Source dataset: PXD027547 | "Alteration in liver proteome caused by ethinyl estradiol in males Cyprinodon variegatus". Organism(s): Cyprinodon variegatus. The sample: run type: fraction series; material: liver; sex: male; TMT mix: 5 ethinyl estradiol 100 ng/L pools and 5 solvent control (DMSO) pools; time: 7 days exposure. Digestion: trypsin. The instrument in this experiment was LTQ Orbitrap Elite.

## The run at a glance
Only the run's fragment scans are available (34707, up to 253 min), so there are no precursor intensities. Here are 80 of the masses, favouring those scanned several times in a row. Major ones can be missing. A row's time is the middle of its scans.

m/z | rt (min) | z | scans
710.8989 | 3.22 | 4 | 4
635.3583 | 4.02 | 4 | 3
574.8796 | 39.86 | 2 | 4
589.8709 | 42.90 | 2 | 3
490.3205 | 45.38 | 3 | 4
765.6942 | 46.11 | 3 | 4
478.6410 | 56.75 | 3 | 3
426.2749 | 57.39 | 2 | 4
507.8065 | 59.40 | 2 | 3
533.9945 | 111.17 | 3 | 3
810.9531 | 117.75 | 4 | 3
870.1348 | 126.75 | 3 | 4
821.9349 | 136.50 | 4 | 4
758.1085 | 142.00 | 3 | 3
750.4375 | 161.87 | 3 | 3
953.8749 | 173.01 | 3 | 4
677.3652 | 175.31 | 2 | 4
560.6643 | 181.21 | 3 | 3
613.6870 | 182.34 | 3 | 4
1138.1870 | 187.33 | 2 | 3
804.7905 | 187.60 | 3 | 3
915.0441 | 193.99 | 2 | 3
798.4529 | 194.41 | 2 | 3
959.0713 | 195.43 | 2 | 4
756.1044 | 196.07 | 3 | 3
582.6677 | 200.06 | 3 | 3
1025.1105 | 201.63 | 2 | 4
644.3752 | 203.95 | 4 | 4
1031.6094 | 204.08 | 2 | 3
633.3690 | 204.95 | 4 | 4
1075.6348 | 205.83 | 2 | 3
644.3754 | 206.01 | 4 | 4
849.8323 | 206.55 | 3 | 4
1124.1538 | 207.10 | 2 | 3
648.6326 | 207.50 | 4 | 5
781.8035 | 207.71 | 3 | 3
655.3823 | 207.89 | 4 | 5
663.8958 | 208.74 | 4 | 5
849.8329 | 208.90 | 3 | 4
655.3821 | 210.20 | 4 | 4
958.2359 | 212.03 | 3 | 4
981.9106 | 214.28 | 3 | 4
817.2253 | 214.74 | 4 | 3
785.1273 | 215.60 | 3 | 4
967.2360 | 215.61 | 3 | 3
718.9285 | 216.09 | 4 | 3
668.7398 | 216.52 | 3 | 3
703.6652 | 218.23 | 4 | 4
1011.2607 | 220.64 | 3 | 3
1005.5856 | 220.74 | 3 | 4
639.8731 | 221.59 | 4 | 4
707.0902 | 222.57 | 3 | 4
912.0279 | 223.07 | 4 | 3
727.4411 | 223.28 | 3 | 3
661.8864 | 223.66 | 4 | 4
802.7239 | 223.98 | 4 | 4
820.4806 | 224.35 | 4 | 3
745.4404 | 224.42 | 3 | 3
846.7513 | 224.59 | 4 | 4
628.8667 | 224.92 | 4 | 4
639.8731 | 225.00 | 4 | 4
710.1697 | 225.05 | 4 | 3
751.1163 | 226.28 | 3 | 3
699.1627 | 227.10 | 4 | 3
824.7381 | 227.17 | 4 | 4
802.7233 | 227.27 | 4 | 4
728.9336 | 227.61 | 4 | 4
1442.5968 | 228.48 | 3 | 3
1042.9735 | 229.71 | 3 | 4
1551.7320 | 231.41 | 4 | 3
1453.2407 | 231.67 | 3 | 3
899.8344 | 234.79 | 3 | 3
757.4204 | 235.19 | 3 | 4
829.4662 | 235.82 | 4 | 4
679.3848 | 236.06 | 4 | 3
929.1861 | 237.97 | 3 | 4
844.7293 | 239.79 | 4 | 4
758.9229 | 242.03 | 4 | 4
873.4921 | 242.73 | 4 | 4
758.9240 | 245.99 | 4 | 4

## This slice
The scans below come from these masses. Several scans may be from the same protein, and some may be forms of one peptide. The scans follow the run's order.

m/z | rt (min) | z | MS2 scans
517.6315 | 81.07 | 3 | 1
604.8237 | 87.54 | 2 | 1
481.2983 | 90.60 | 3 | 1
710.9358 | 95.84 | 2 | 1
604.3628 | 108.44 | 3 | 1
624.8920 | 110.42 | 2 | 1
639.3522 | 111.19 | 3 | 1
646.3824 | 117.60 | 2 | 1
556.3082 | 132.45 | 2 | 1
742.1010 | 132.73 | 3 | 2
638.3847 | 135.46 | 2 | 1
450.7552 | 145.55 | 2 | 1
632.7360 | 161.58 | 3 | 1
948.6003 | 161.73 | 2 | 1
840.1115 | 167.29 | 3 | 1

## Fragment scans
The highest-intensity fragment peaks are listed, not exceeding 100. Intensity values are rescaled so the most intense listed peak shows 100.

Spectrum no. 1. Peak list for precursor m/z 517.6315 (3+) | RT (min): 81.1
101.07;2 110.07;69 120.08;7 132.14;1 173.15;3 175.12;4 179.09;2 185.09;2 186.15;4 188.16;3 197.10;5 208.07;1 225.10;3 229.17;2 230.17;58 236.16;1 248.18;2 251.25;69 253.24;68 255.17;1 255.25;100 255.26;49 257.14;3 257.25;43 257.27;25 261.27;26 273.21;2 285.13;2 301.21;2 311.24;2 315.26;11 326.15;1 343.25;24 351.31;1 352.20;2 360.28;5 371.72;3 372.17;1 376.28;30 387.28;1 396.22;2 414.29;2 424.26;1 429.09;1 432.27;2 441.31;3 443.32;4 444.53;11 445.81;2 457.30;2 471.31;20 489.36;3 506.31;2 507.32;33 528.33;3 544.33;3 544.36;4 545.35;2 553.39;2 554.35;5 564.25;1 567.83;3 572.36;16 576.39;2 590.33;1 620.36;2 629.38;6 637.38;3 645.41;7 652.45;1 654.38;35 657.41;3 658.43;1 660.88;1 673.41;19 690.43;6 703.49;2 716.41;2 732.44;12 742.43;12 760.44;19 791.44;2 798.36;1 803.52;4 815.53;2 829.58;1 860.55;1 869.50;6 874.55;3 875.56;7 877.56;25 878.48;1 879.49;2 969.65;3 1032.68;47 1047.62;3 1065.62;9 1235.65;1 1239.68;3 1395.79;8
Match: [TMT6plex]-LQTTSHFMK[TMT6plex], probability 0.99
From: Acyl carrier protein (A0A3Q2DJV8)
Fragment ions:
  376.28 y1
  507.32 y2
  654.38 y3
  791.44 y4
  396.22 y4 2+
  878.48 y5
  343.25 b1
  471.31 b2
  572.36 b3
  673.41 b4
  760.44 b5
  554.35 b3-H2O
  742.43 b5-H2O
  879.49 b6-H2O
  315.26 a1
  443.32 a2
  544.36 a3
  645.41 a4
  732.44 a5
  326.15 internal-TSH
  372.17 internal-SHF
  101.07 imm Q
  110.07 imm H
  120.08 imm F
  230.17 intact tag

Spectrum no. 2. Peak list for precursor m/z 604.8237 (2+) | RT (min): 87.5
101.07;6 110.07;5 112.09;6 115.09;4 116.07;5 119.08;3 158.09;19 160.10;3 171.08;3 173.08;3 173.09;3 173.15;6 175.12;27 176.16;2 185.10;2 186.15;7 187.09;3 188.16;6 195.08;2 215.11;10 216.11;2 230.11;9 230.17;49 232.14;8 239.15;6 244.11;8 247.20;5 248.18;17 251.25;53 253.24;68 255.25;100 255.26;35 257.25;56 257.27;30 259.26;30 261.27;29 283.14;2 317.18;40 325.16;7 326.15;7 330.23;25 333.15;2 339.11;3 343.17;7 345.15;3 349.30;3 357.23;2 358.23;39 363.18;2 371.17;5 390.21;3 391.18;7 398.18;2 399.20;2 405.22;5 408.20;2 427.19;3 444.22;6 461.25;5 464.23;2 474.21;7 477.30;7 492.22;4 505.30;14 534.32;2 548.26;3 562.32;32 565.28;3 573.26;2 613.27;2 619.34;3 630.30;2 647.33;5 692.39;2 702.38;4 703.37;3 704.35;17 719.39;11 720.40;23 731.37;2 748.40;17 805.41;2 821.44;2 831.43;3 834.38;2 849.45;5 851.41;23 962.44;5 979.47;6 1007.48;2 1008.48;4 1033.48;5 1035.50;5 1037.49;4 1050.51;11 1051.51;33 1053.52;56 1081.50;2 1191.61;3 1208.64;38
Match: [TMT6plex]-QFGWTQGR, probability 0.99
From: Large ribosomal subunit protein uL22 (A0A3Q2DDY3)
Fragment ions:
  175.12 y1
  232.14 y2
  461.25 y4
  647.33 y5
  704.35 y6
  851.41 y7
  358.23 b1
  505.30 b2
  562.32 b3
  748.40 b4
  849.45 b5
  158.09 y1-NH3
  215.11 y2-NH3
  343.17 y3-NH3
  444.22 y4-NH3
  630.30 y5-NH3
  834.38 y7-NH3
  731.37 b4-NH3
  831.43 b5-H2O
  330.23 a1
  477.30 a2
  534.32 a3
  720.40 a4
  1208.64 prec
  345.15 internal-GWT
  391.18 internal-FGW
  492.22 internal-FGWT
  101.07 imm Q
  112.09 imm R-NH3
  230.17 intact tag

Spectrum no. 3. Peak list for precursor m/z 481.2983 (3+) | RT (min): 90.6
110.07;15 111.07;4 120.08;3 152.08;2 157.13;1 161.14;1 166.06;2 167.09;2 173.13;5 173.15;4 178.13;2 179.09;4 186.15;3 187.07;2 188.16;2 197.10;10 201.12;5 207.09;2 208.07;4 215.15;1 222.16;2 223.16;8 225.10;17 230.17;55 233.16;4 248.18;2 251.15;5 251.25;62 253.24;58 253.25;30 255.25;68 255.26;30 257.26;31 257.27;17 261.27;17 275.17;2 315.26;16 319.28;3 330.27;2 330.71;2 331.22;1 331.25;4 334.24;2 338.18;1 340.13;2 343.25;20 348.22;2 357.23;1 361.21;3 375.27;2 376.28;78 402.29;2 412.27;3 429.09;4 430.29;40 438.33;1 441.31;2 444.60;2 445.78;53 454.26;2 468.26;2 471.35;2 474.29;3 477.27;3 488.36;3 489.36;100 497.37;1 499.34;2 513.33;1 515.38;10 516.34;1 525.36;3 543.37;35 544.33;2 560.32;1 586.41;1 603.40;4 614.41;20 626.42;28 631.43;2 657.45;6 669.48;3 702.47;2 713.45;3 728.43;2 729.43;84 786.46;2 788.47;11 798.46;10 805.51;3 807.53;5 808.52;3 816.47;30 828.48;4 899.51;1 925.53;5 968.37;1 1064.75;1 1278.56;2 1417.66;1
Match: [TMT6plex]-ISLADSHLK[TMT6plex], probability 0.99
From: Superoxide dismutase [Cu-Zn] (A0A3Q2EED7)
Fragment ions:
  376.28 y1
  489.36 y2
  626.42 y3
  713.45 y4
  357.23 y4 2+
  828.48 y5
  899.51 y6
  343.25 b1
  430.29 b2
  543.37 b3
  614.41 b4
  729.43 b5
  816.47 b6
  477.27 b7 2+
  471.35 y2-H2O
  348.22 y4-H2O 2+
  412.27 b2-H2O
  525.36 b3-H2O
  798.46 b6-H2O
  468.26 b7-H2O 2+
  315.26 a1
  402.29 a2
  515.38 a3
  586.41 a4
  788.47 a6
  173.13 internal-SL-CO
  187.07 internal-AD
  197.10 internal-SH-CO
  201.12 internal-SL
  207.09 internal-SH-H2O
  223.16 internal-HL-CO
  225.10 internal-SH
  251.15 internal-HL
  338.18 internal-SHL
  340.13 internal-DSH
  230.17 intact tag

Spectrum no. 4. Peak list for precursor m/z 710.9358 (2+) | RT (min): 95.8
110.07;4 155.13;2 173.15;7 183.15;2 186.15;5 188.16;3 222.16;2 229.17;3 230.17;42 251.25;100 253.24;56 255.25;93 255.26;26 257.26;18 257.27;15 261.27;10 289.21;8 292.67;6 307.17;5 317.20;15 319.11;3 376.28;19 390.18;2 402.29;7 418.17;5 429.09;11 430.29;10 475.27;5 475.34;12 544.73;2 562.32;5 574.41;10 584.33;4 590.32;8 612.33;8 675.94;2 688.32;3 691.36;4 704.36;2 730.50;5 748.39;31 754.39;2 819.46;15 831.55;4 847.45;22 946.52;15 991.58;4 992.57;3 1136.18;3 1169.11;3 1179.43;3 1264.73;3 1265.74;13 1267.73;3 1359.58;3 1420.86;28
Match: [TMT6plex]-SLC[Carbamidomethyl]TGVVVK[TMT6plex], probability 0.99
From: Amine oxidase (A0A3Q2EIN7)
Fragment ions:
  376.28 y1
  475.34 y2
  574.41 y3
  730.50 y5
  831.55 y6
  991.58 y7
  317.20 b1
  430.29 b2
  590.32 b3
  691.36 b4
  748.39 b5
  847.45 b6
  946.52 b7
  289.21 a1
  402.29 a2
  562.32 a3
  819.46 a6
  1420.86 prec
  319.11 internal-C[Carbamidomethyl]TG
  418.17 internal-C[Carbamidomethyl]TGV
  230.17 intact tag

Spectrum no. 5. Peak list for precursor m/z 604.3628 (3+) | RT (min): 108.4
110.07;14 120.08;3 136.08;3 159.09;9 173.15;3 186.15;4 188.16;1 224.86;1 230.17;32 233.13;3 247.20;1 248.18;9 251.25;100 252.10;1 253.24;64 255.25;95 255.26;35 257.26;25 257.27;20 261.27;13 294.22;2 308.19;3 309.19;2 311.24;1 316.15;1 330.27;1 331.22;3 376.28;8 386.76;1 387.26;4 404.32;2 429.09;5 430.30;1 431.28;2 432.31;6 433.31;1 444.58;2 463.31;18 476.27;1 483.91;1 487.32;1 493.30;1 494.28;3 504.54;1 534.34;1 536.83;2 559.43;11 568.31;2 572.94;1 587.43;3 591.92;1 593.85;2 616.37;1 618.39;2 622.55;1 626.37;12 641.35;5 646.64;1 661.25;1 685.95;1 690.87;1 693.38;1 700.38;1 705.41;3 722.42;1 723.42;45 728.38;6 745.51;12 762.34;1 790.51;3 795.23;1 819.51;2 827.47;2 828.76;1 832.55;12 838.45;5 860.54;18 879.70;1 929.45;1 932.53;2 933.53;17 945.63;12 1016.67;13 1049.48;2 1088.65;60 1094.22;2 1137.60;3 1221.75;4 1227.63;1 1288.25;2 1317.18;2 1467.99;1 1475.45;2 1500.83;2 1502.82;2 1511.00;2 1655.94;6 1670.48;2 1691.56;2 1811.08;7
Match: [TMT6plex]-K[TMT6plex]WSLDPYSK[TMT6plex], probability 0.99
From: Amine oxidase (A0A3Q2EIN7)
Fragment ions:
  376.28 y1
  463.31 y2
  626.37 y3
  723.42 y4
  838.45 y5
  476.27 y6 2+
  587.43 b1
  294.22 b1 2+
  387.26 b2 2+
  860.54 b3
  487.32 b4 2+
  1088.65 b5
  705.41 y4-H2O
  933.53 y6-H2O
  559.43 a1
  745.51 a2
  832.55 a3
  1811.08 prec
  316.15 internal-SLD
  136.08 imm Y
  159.09 imm W
  230.17 intact tag

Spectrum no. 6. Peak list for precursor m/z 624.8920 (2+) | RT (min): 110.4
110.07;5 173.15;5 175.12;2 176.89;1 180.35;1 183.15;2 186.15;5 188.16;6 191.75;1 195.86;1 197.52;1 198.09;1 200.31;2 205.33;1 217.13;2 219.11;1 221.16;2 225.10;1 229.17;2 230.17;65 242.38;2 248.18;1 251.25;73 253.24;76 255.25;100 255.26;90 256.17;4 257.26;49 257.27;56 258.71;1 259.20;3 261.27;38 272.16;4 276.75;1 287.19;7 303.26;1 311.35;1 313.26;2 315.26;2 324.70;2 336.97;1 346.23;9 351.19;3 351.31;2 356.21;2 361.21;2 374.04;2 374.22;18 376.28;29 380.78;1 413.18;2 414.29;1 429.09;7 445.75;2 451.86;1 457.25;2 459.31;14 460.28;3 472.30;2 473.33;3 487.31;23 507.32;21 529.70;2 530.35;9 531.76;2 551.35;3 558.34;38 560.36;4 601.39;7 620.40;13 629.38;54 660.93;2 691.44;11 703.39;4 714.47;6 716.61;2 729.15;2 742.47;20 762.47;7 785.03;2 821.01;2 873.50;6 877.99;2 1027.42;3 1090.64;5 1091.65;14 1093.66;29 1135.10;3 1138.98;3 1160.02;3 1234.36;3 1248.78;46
Match: [TMT6plex]-GSLAAIMK[TMT6plex], probability 0.99
From: Galactose-1-phosphate uridylyltransferase (A0A3Q2C9X1)
Fragment ions:
  376.28 y1
  507.32 y2
  620.40 y3
  691.44 y4
  762.47 y5
  287.19 b1
  374.22 b2
  487.31 b3
  558.34 b4
  629.38 b5
  742.47 b6
  873.50 b7
  356.21 b2-H2O
  259.20 a1
  459.31 a3
  530.35 a4
  601.39 a5
  714.47 a6
  1248.78 prec
  256.17 internal-LAA
  272.16 internal-SLA
  230.17 intact tag

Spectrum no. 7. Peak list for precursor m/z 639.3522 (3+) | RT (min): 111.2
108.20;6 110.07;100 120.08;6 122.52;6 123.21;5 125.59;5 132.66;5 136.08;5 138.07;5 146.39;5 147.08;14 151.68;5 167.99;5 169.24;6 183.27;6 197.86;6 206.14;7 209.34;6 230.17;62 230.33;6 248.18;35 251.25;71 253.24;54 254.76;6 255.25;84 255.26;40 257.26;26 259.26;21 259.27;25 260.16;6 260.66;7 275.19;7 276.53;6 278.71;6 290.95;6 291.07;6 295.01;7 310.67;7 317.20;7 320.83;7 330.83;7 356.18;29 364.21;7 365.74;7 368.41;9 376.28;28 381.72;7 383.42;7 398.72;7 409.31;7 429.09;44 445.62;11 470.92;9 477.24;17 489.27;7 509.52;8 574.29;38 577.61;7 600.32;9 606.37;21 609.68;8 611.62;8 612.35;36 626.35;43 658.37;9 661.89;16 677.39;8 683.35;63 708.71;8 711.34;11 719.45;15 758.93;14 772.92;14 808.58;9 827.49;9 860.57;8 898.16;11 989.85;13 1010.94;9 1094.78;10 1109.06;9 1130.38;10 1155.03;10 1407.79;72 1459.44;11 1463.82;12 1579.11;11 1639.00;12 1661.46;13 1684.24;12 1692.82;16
Match: [TMT6plex]-SPC[Carbamidomethyl]HIEMILTEK[TMT6plex], probability 0.80
From: Large ribosomal subunit protein uL22 (A0A3Q2DDY3), if the peptide is right
Fragment ions:
  376.28 y1
  606.37 y3
  719.45 y4
  317.20 b1
  574.29 b3
  711.34 b4
  356.18 b4 2+
  477.24 b6 2+
  683.35 a4
  110.07 imm H
  230.17 intact tag

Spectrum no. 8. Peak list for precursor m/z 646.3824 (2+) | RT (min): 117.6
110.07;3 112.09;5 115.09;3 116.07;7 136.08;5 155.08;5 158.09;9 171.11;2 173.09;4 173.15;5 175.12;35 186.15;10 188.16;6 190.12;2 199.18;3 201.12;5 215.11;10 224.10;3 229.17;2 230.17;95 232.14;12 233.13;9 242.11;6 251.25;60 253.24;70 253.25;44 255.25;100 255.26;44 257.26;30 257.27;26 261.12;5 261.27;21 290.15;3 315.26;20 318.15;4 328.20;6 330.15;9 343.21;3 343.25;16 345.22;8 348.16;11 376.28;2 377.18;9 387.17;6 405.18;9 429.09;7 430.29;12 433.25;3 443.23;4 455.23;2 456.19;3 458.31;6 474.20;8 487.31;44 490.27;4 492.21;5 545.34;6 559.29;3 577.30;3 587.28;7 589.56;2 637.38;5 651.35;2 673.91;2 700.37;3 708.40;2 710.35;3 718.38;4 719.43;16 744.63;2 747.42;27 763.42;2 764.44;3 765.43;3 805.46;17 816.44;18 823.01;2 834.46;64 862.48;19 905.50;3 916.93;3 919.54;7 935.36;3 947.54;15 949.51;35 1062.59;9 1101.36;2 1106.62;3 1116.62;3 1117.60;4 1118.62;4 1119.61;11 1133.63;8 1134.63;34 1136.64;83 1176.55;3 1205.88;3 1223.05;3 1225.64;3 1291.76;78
Match: [TMT6plex]-LSGPYSIIGR, probability 0.99
From: Superoxide dismutase [Cu-Zn] (A0A3Q2EED7)
Fragment ions:
  175.12 y1
  232.14 y2
  345.22 y3
  458.31 y4
  545.34 y5
  708.40 y6
  805.46 y7
  862.48 y8
  949.51 y9
  343.25 b1
  430.29 b2
  487.31 b3
  747.42 b5
  834.46 b6
  947.54 b7
  158.09 y1-NH3
  215.11 y2-NH3
  328.20 y3-NH3
  816.44 b6-H2O
  315.26 a1
  719.43 a5
  919.54 a7
  637.38 prec-H2O 2+
  1291.76 prec
  224.10 internal-SGP-H2O
  242.11 internal-SGP
  318.15 internal-GPY
  330.15 internal-PYS-H2O
  348.16 internal-PYS
  405.18 internal-SGPY
  112.09 imm R-NH3
  136.08 imm Y
  230.17 intact tag

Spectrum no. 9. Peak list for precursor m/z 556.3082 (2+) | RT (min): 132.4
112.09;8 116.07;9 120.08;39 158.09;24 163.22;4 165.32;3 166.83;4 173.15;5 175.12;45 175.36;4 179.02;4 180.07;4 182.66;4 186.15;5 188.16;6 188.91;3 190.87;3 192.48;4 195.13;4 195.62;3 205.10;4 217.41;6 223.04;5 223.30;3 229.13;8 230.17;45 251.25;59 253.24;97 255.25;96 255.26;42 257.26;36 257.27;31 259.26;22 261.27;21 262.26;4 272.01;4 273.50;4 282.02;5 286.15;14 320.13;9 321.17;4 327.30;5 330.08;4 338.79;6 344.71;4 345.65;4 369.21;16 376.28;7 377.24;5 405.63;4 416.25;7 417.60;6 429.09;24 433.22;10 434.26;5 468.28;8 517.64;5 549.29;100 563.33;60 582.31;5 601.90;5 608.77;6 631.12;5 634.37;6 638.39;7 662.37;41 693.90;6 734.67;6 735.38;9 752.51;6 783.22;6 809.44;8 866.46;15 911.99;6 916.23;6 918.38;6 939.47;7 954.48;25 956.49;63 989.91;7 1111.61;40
Match: [TMT6plex]-FGDLFGAR, probability 0.99
From: Organic cation transporter-like protein 2 (A0A3Q2DRY5)
Fragment ions:
  175.12 y1
  563.33 y5
  735.38 y7
  377.24 b1
  434.26 b2
  549.29 b3
  662.37 b4
  809.44 b5
  866.46 b6
  158.09 y1-NH3
  229.13 y2-NH3
  286.15 y3-NH3
  433.22 y4-NH3
  416.25 b2-H2O
  634.37 a4
  1111.61 prec
  112.09 imm R-NH3
  120.08 imm F
  230.17 intact tag

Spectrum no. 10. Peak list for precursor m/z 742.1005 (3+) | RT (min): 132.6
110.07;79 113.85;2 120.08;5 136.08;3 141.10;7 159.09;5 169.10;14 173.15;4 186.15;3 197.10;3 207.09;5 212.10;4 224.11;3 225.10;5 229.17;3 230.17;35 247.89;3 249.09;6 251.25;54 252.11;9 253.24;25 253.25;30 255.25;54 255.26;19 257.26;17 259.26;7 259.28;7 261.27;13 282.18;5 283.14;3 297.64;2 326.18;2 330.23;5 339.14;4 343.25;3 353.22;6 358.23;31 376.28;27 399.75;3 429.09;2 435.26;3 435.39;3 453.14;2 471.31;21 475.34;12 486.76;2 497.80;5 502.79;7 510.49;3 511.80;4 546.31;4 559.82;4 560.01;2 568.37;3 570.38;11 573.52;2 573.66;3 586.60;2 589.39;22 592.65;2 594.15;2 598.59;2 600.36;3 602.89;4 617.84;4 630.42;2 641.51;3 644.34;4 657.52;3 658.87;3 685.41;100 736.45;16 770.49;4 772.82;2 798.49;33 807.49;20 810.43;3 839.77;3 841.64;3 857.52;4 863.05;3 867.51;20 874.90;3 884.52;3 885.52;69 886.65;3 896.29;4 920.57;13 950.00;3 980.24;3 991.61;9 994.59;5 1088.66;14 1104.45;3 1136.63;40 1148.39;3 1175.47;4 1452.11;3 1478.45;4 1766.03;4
Match: [TMT6plex]-QIVDISHNPALAFNVK[TMT6plex], probability 0.99
From: Collagen type VI alpha 3 chain (A0A3Q2GEP3)
Fragment ions:
  376.28 y1
  475.34 y2
  589.39 y3
  736.45 y4
  807.49 y5
  920.57 y6
  991.61 y7
  1088.66 y8
  358.23 b1
  471.31 b2
  570.38 b3
  685.41 b4
  798.49 b5
  885.52 b6
  511.80 b7 2+
  1136.63 b8
  867.51 b6-H2O
  502.79 b7-H2O 2+
  559.82 b8-H2O 2+
  330.23 a1
  770.49 a5
  857.52 a6
  141.10 internal-PA-CO
  169.10 internal-PA
  197.10 internal-SH-CO
  207.09 internal-SH-H2O
  212.10 internal-NP
  224.11 internal-HN-CO
  225.10 internal-SH
  252.11 internal-HN
  282.18 internal-PAL
  283.14 internal-NPA
  339.14 internal-SHN
  353.22 internal-PALA
  110.07 imm H
  120.08 imm F
  230.17 intact tag

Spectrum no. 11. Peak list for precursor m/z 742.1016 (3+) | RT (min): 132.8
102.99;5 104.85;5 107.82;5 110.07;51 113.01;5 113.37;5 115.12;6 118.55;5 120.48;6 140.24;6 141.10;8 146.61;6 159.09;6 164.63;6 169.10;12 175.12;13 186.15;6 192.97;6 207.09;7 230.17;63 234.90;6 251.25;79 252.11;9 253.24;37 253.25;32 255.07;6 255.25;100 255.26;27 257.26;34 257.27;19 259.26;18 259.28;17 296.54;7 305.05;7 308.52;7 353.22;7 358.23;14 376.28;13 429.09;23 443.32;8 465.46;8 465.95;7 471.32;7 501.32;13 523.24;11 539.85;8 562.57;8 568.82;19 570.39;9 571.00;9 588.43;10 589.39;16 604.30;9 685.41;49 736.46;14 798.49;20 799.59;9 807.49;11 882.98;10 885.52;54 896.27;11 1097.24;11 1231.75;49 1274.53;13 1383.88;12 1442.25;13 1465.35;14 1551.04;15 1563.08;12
Same precursor as scan 10 and at about the same time. Shared peaks include scan 10's b3, b4, b5, b6, y1, y3, y4 and y5.
Match: [TMT6plex]-QIVDISHNPALAFNVK[TMT6plex], probability 0.99
From: Collagen type VI alpha 3 chain (A0A3Q2GEP3)
Fragment ions:
  376.28 y1
  589.39 y3
  736.46 y4
  807.49 y5
  358.23 b1
  471.32 b2
  570.39 b3
  685.41 b4
  798.49 b5
  885.52 b6
  568.82 b8 2+
  443.32 a2
  353.22 internal-PALA
  110.07 imm H
  230.17 intact tag

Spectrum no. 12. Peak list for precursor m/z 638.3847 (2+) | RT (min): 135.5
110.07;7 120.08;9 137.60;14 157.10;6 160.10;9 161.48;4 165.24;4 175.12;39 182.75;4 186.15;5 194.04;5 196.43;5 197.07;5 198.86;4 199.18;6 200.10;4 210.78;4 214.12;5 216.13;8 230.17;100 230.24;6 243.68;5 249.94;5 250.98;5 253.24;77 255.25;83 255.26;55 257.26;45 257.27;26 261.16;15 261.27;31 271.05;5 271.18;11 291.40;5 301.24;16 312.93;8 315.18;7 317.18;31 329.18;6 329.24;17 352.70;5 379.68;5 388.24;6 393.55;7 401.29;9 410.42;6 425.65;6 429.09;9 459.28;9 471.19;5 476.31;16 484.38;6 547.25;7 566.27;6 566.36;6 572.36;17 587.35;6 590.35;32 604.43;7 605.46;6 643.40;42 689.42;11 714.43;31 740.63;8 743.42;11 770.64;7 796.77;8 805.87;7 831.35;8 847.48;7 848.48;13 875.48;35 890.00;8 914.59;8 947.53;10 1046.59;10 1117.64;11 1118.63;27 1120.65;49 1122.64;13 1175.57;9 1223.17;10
Match: [TMT6plex]-VFNVGEIIR, probability 0.98
From: Organic cation transporter-like protein 2 (A0A3Q2DRY5)
Fragment ions:
  175.12 y1
  401.29 y3
  587.35 y5
  947.53 y8
  329.24 b1
  476.31 b2
  590.35 b3
  689.42 b4
  875.48 b6
  271.18 y2-NH3
  301.24 a1
  847.48 a6
  120.08 imm F
  230.17 intact tag

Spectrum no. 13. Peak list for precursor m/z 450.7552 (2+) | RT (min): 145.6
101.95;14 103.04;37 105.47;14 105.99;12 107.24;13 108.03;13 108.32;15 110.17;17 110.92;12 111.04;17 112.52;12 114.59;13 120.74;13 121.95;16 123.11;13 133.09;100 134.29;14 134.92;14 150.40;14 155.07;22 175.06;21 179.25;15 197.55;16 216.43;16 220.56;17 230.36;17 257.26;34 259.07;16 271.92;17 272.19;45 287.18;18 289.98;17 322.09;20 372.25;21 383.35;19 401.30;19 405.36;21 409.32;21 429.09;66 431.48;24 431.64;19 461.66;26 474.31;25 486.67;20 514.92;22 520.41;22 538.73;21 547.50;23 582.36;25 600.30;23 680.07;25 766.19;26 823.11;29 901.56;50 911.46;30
Match: unassigned

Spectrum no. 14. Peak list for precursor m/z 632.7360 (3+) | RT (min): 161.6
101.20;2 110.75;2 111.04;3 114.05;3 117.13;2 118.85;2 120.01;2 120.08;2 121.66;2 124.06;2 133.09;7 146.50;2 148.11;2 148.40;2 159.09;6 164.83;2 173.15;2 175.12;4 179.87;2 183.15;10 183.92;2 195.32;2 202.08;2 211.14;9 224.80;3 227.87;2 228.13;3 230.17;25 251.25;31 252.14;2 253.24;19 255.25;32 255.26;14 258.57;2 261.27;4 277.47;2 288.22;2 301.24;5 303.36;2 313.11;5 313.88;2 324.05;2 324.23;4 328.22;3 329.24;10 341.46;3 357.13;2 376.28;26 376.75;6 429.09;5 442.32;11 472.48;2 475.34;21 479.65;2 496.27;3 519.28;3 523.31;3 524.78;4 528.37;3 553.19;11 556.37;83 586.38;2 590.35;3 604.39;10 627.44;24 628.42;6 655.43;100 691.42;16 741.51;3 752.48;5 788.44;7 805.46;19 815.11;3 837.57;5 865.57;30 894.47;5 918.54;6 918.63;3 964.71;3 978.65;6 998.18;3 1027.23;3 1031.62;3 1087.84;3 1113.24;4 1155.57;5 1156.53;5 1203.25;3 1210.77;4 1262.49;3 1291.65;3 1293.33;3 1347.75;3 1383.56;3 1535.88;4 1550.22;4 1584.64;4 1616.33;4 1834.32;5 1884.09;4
Match: [TMT6plex]-VLNVPILLNSEVK[TMT6plex], probability 0.99
From: Amine oxidase (A0A3Q2EIN7)
Fragment ions:
  376.28 y1
  475.34 y2
  604.39 y3
  691.42 y4
  805.46 y5
  918.54 y6
  1031.62 y7
  329.24 b1
  442.32 b2
  556.37 b3
  655.43 b4
  752.48 b5
  865.57 b6
  978.65 b7
  586.38 y3-H2O
  788.44 y5-NH3
  301.24 a1
  528.37 a3
  627.44 a4
  837.57 a6
  183.15 internal-PI-CO
  202.08 internal-NS
  211.14 internal-PI
  228.13 internal-LN
  324.23 internal-PIL
  230.17 intact tag

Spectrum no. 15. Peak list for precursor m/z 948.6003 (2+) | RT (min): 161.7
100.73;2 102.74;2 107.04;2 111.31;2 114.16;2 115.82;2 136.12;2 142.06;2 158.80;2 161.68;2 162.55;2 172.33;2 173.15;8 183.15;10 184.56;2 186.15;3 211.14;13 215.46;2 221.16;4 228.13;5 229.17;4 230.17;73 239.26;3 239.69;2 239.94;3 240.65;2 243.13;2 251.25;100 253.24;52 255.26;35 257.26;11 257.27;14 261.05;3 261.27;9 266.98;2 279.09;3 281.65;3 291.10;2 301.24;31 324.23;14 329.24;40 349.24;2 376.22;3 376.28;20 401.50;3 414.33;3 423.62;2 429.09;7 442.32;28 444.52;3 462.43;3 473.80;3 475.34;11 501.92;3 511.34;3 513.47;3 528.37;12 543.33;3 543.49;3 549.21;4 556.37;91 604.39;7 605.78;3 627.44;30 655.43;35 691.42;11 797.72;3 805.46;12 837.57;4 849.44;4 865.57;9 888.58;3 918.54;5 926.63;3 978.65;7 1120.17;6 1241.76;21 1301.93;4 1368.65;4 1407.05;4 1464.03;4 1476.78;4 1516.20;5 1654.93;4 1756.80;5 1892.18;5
Same neutral mass as scan 14, at another charge and at about the same time. The peaks in common include scan 14's b6, b7, y1, y2, y3, y4, y5 and y6.
Match: [TMT6plex]-VLNVPILLNSEVK[TMT6plex], probability 0.99
From: Amine oxidase (A0A3Q2EIN7)
Fragment ions:
  376.28 y1
  475.34 y2
  604.39 y3
  691.42 y4
  805.46 y5
  918.54 y6
  1241.76 y9
  329.24 b1
  442.32 b2
  556.37 b3
  655.43 b4
  865.57 b6
  978.65 b7
  301.24 a1
  414.33 a2
  528.37 a3
  627.44 a4
  837.57 a6
  324.23 internal-PIL
  230.17 intact tag

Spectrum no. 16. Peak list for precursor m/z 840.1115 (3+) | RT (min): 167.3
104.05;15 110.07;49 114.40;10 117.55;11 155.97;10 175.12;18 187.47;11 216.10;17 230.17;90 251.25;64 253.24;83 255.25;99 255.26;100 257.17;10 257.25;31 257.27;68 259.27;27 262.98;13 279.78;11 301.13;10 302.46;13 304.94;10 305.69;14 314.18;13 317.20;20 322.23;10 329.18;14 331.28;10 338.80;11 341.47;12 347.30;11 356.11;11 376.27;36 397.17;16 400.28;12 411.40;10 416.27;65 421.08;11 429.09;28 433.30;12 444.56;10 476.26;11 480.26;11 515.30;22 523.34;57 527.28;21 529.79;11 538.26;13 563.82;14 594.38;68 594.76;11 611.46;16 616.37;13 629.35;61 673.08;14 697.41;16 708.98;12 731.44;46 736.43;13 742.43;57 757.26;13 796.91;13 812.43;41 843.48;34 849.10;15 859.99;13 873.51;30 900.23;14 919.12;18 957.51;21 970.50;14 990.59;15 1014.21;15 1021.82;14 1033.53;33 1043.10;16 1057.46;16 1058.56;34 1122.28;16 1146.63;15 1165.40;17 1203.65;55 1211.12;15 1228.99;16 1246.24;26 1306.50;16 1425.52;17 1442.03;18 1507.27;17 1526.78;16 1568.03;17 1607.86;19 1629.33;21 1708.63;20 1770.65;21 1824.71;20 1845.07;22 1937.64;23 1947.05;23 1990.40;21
Match: [TMT6plex]-SVPPSDTGTMLGLC[Carbamidomethyl]ASVQSLIR, probability 0.90
From: Organic cation transporter-like protein 2 (A0A3Q2DRY5)
Fragment ions:
  175.12 y1
  616.37 y5
  873.51 y8
  1033.53 y9
  1146.63 y10
  1203.65 y11
  317.20 b1
  416.27 b2
  697.41 b5
  812.43 b6
  970.50 b8
  104.05 imm M
  230.17 intact tag
Further peaks fit a co-eluting peptide: [TMT6plex]-GIDNLTNTLSSLSELHAFK[TMT6plex], charge 3, m/z 840.14; its peaks: y1 376.27, b2 400.28, b3 515.30, y2 523.34, y3 594.38, b4 629.35, y4 731.44, b5 742.43, b6 843.48, b8 1058.56

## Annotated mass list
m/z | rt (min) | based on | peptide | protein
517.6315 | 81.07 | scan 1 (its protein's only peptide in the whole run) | [TMT6plex]-LQTTSHFMK[TMT6plex] | Acyl carrier protein (A0A3Q2DJV8) (rests on one peptide)
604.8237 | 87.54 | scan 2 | [TMT6plex]-QFGWTQGR | Large ribosomal subunit protein uL22 (A0A3Q2DDY3)
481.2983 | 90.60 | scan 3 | [TMT6plex]-ISLADSHLK[TMT6plex] | Superoxide dismutase [Cu-Zn] (A0A3Q2EED7)
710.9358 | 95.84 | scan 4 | [TMT6plex]-SLC[Carbamidomethyl]TGVVVK[TMT6plex] | Amine oxidase (A0A3Q2EIN7)
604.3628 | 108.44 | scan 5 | [TMT6plex]-K[TMT6plex]WSLDPYSK[TMT6plex] | Amine oxidase (A0A3Q2EIN7)
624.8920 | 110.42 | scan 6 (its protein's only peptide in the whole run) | [TMT6plex]-GSLAAIMK[TMT6plex] | Galactose-1-phosphate uridylyltransferase (A0A3Q2C9X1) (rests on one peptide)
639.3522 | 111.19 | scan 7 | [TMT6plex]-SPC[Carbamidomethyl]HIEMILTEK[TMT6plex] (uncertain) | Large ribosomal subunit protein uL22 (A0A3Q2DDY3), if the peptide is right
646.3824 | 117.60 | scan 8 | [TMT6plex]-LSGPYSIIGR | Superoxide dismutase [Cu-Zn] (A0A3Q2EED7)
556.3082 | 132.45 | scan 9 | [TMT6plex]-FGDLFGAR | Organic cation transporter-like protein 2 (A0A3Q2DRY5)
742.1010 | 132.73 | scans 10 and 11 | [TMT6plex]-QIVDISHNPALAFNVK[TMT6plex] | Collagen type VI alpha 3 chain (A0A3Q2GEP3)
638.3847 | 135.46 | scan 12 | [TMT6plex]-VFNVGEIIR | Organic cation transporter-like protein 2 (A0A3Q2DRY5)
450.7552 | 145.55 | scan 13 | unknown | -
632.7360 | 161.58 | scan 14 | [TMT6plex]-VLNVPILLNSEVK[TMT6plex] | Amine oxidase (A0A3Q2EIN7)
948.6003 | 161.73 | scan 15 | [TMT6plex]-VLNVPILLNSEVK[TMT6plex] | Amine oxidase (A0A3Q2EIN7)
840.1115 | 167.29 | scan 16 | [TMT6plex]-SVPPSDTGTMLGLC[Carbamidomethyl]ASVQSLIR | Organic cation transporter-like protein 2 (A0A3Q2DRY5)

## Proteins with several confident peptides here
- Scans 3 and 8: 2 peptides of Superoxide dismutase [Cu-Zn] (A0A3Q2EED7). These scans cover residues 98-116 of its 154 residues.
- Scans 4, 5, 14 and 15: 3 peptides of Amine oxidase (A0A3Q2EIN7). These scans cover residues 295-307 and 456-473 of its 533 residues.
- Scans 9, 12 and 16: 3 peptides of Organic cation transporter-like protein 2 (A0A3Q2DRY5). These scans cover residues 84-91, 221-229 and 352-373 of its 420 residues.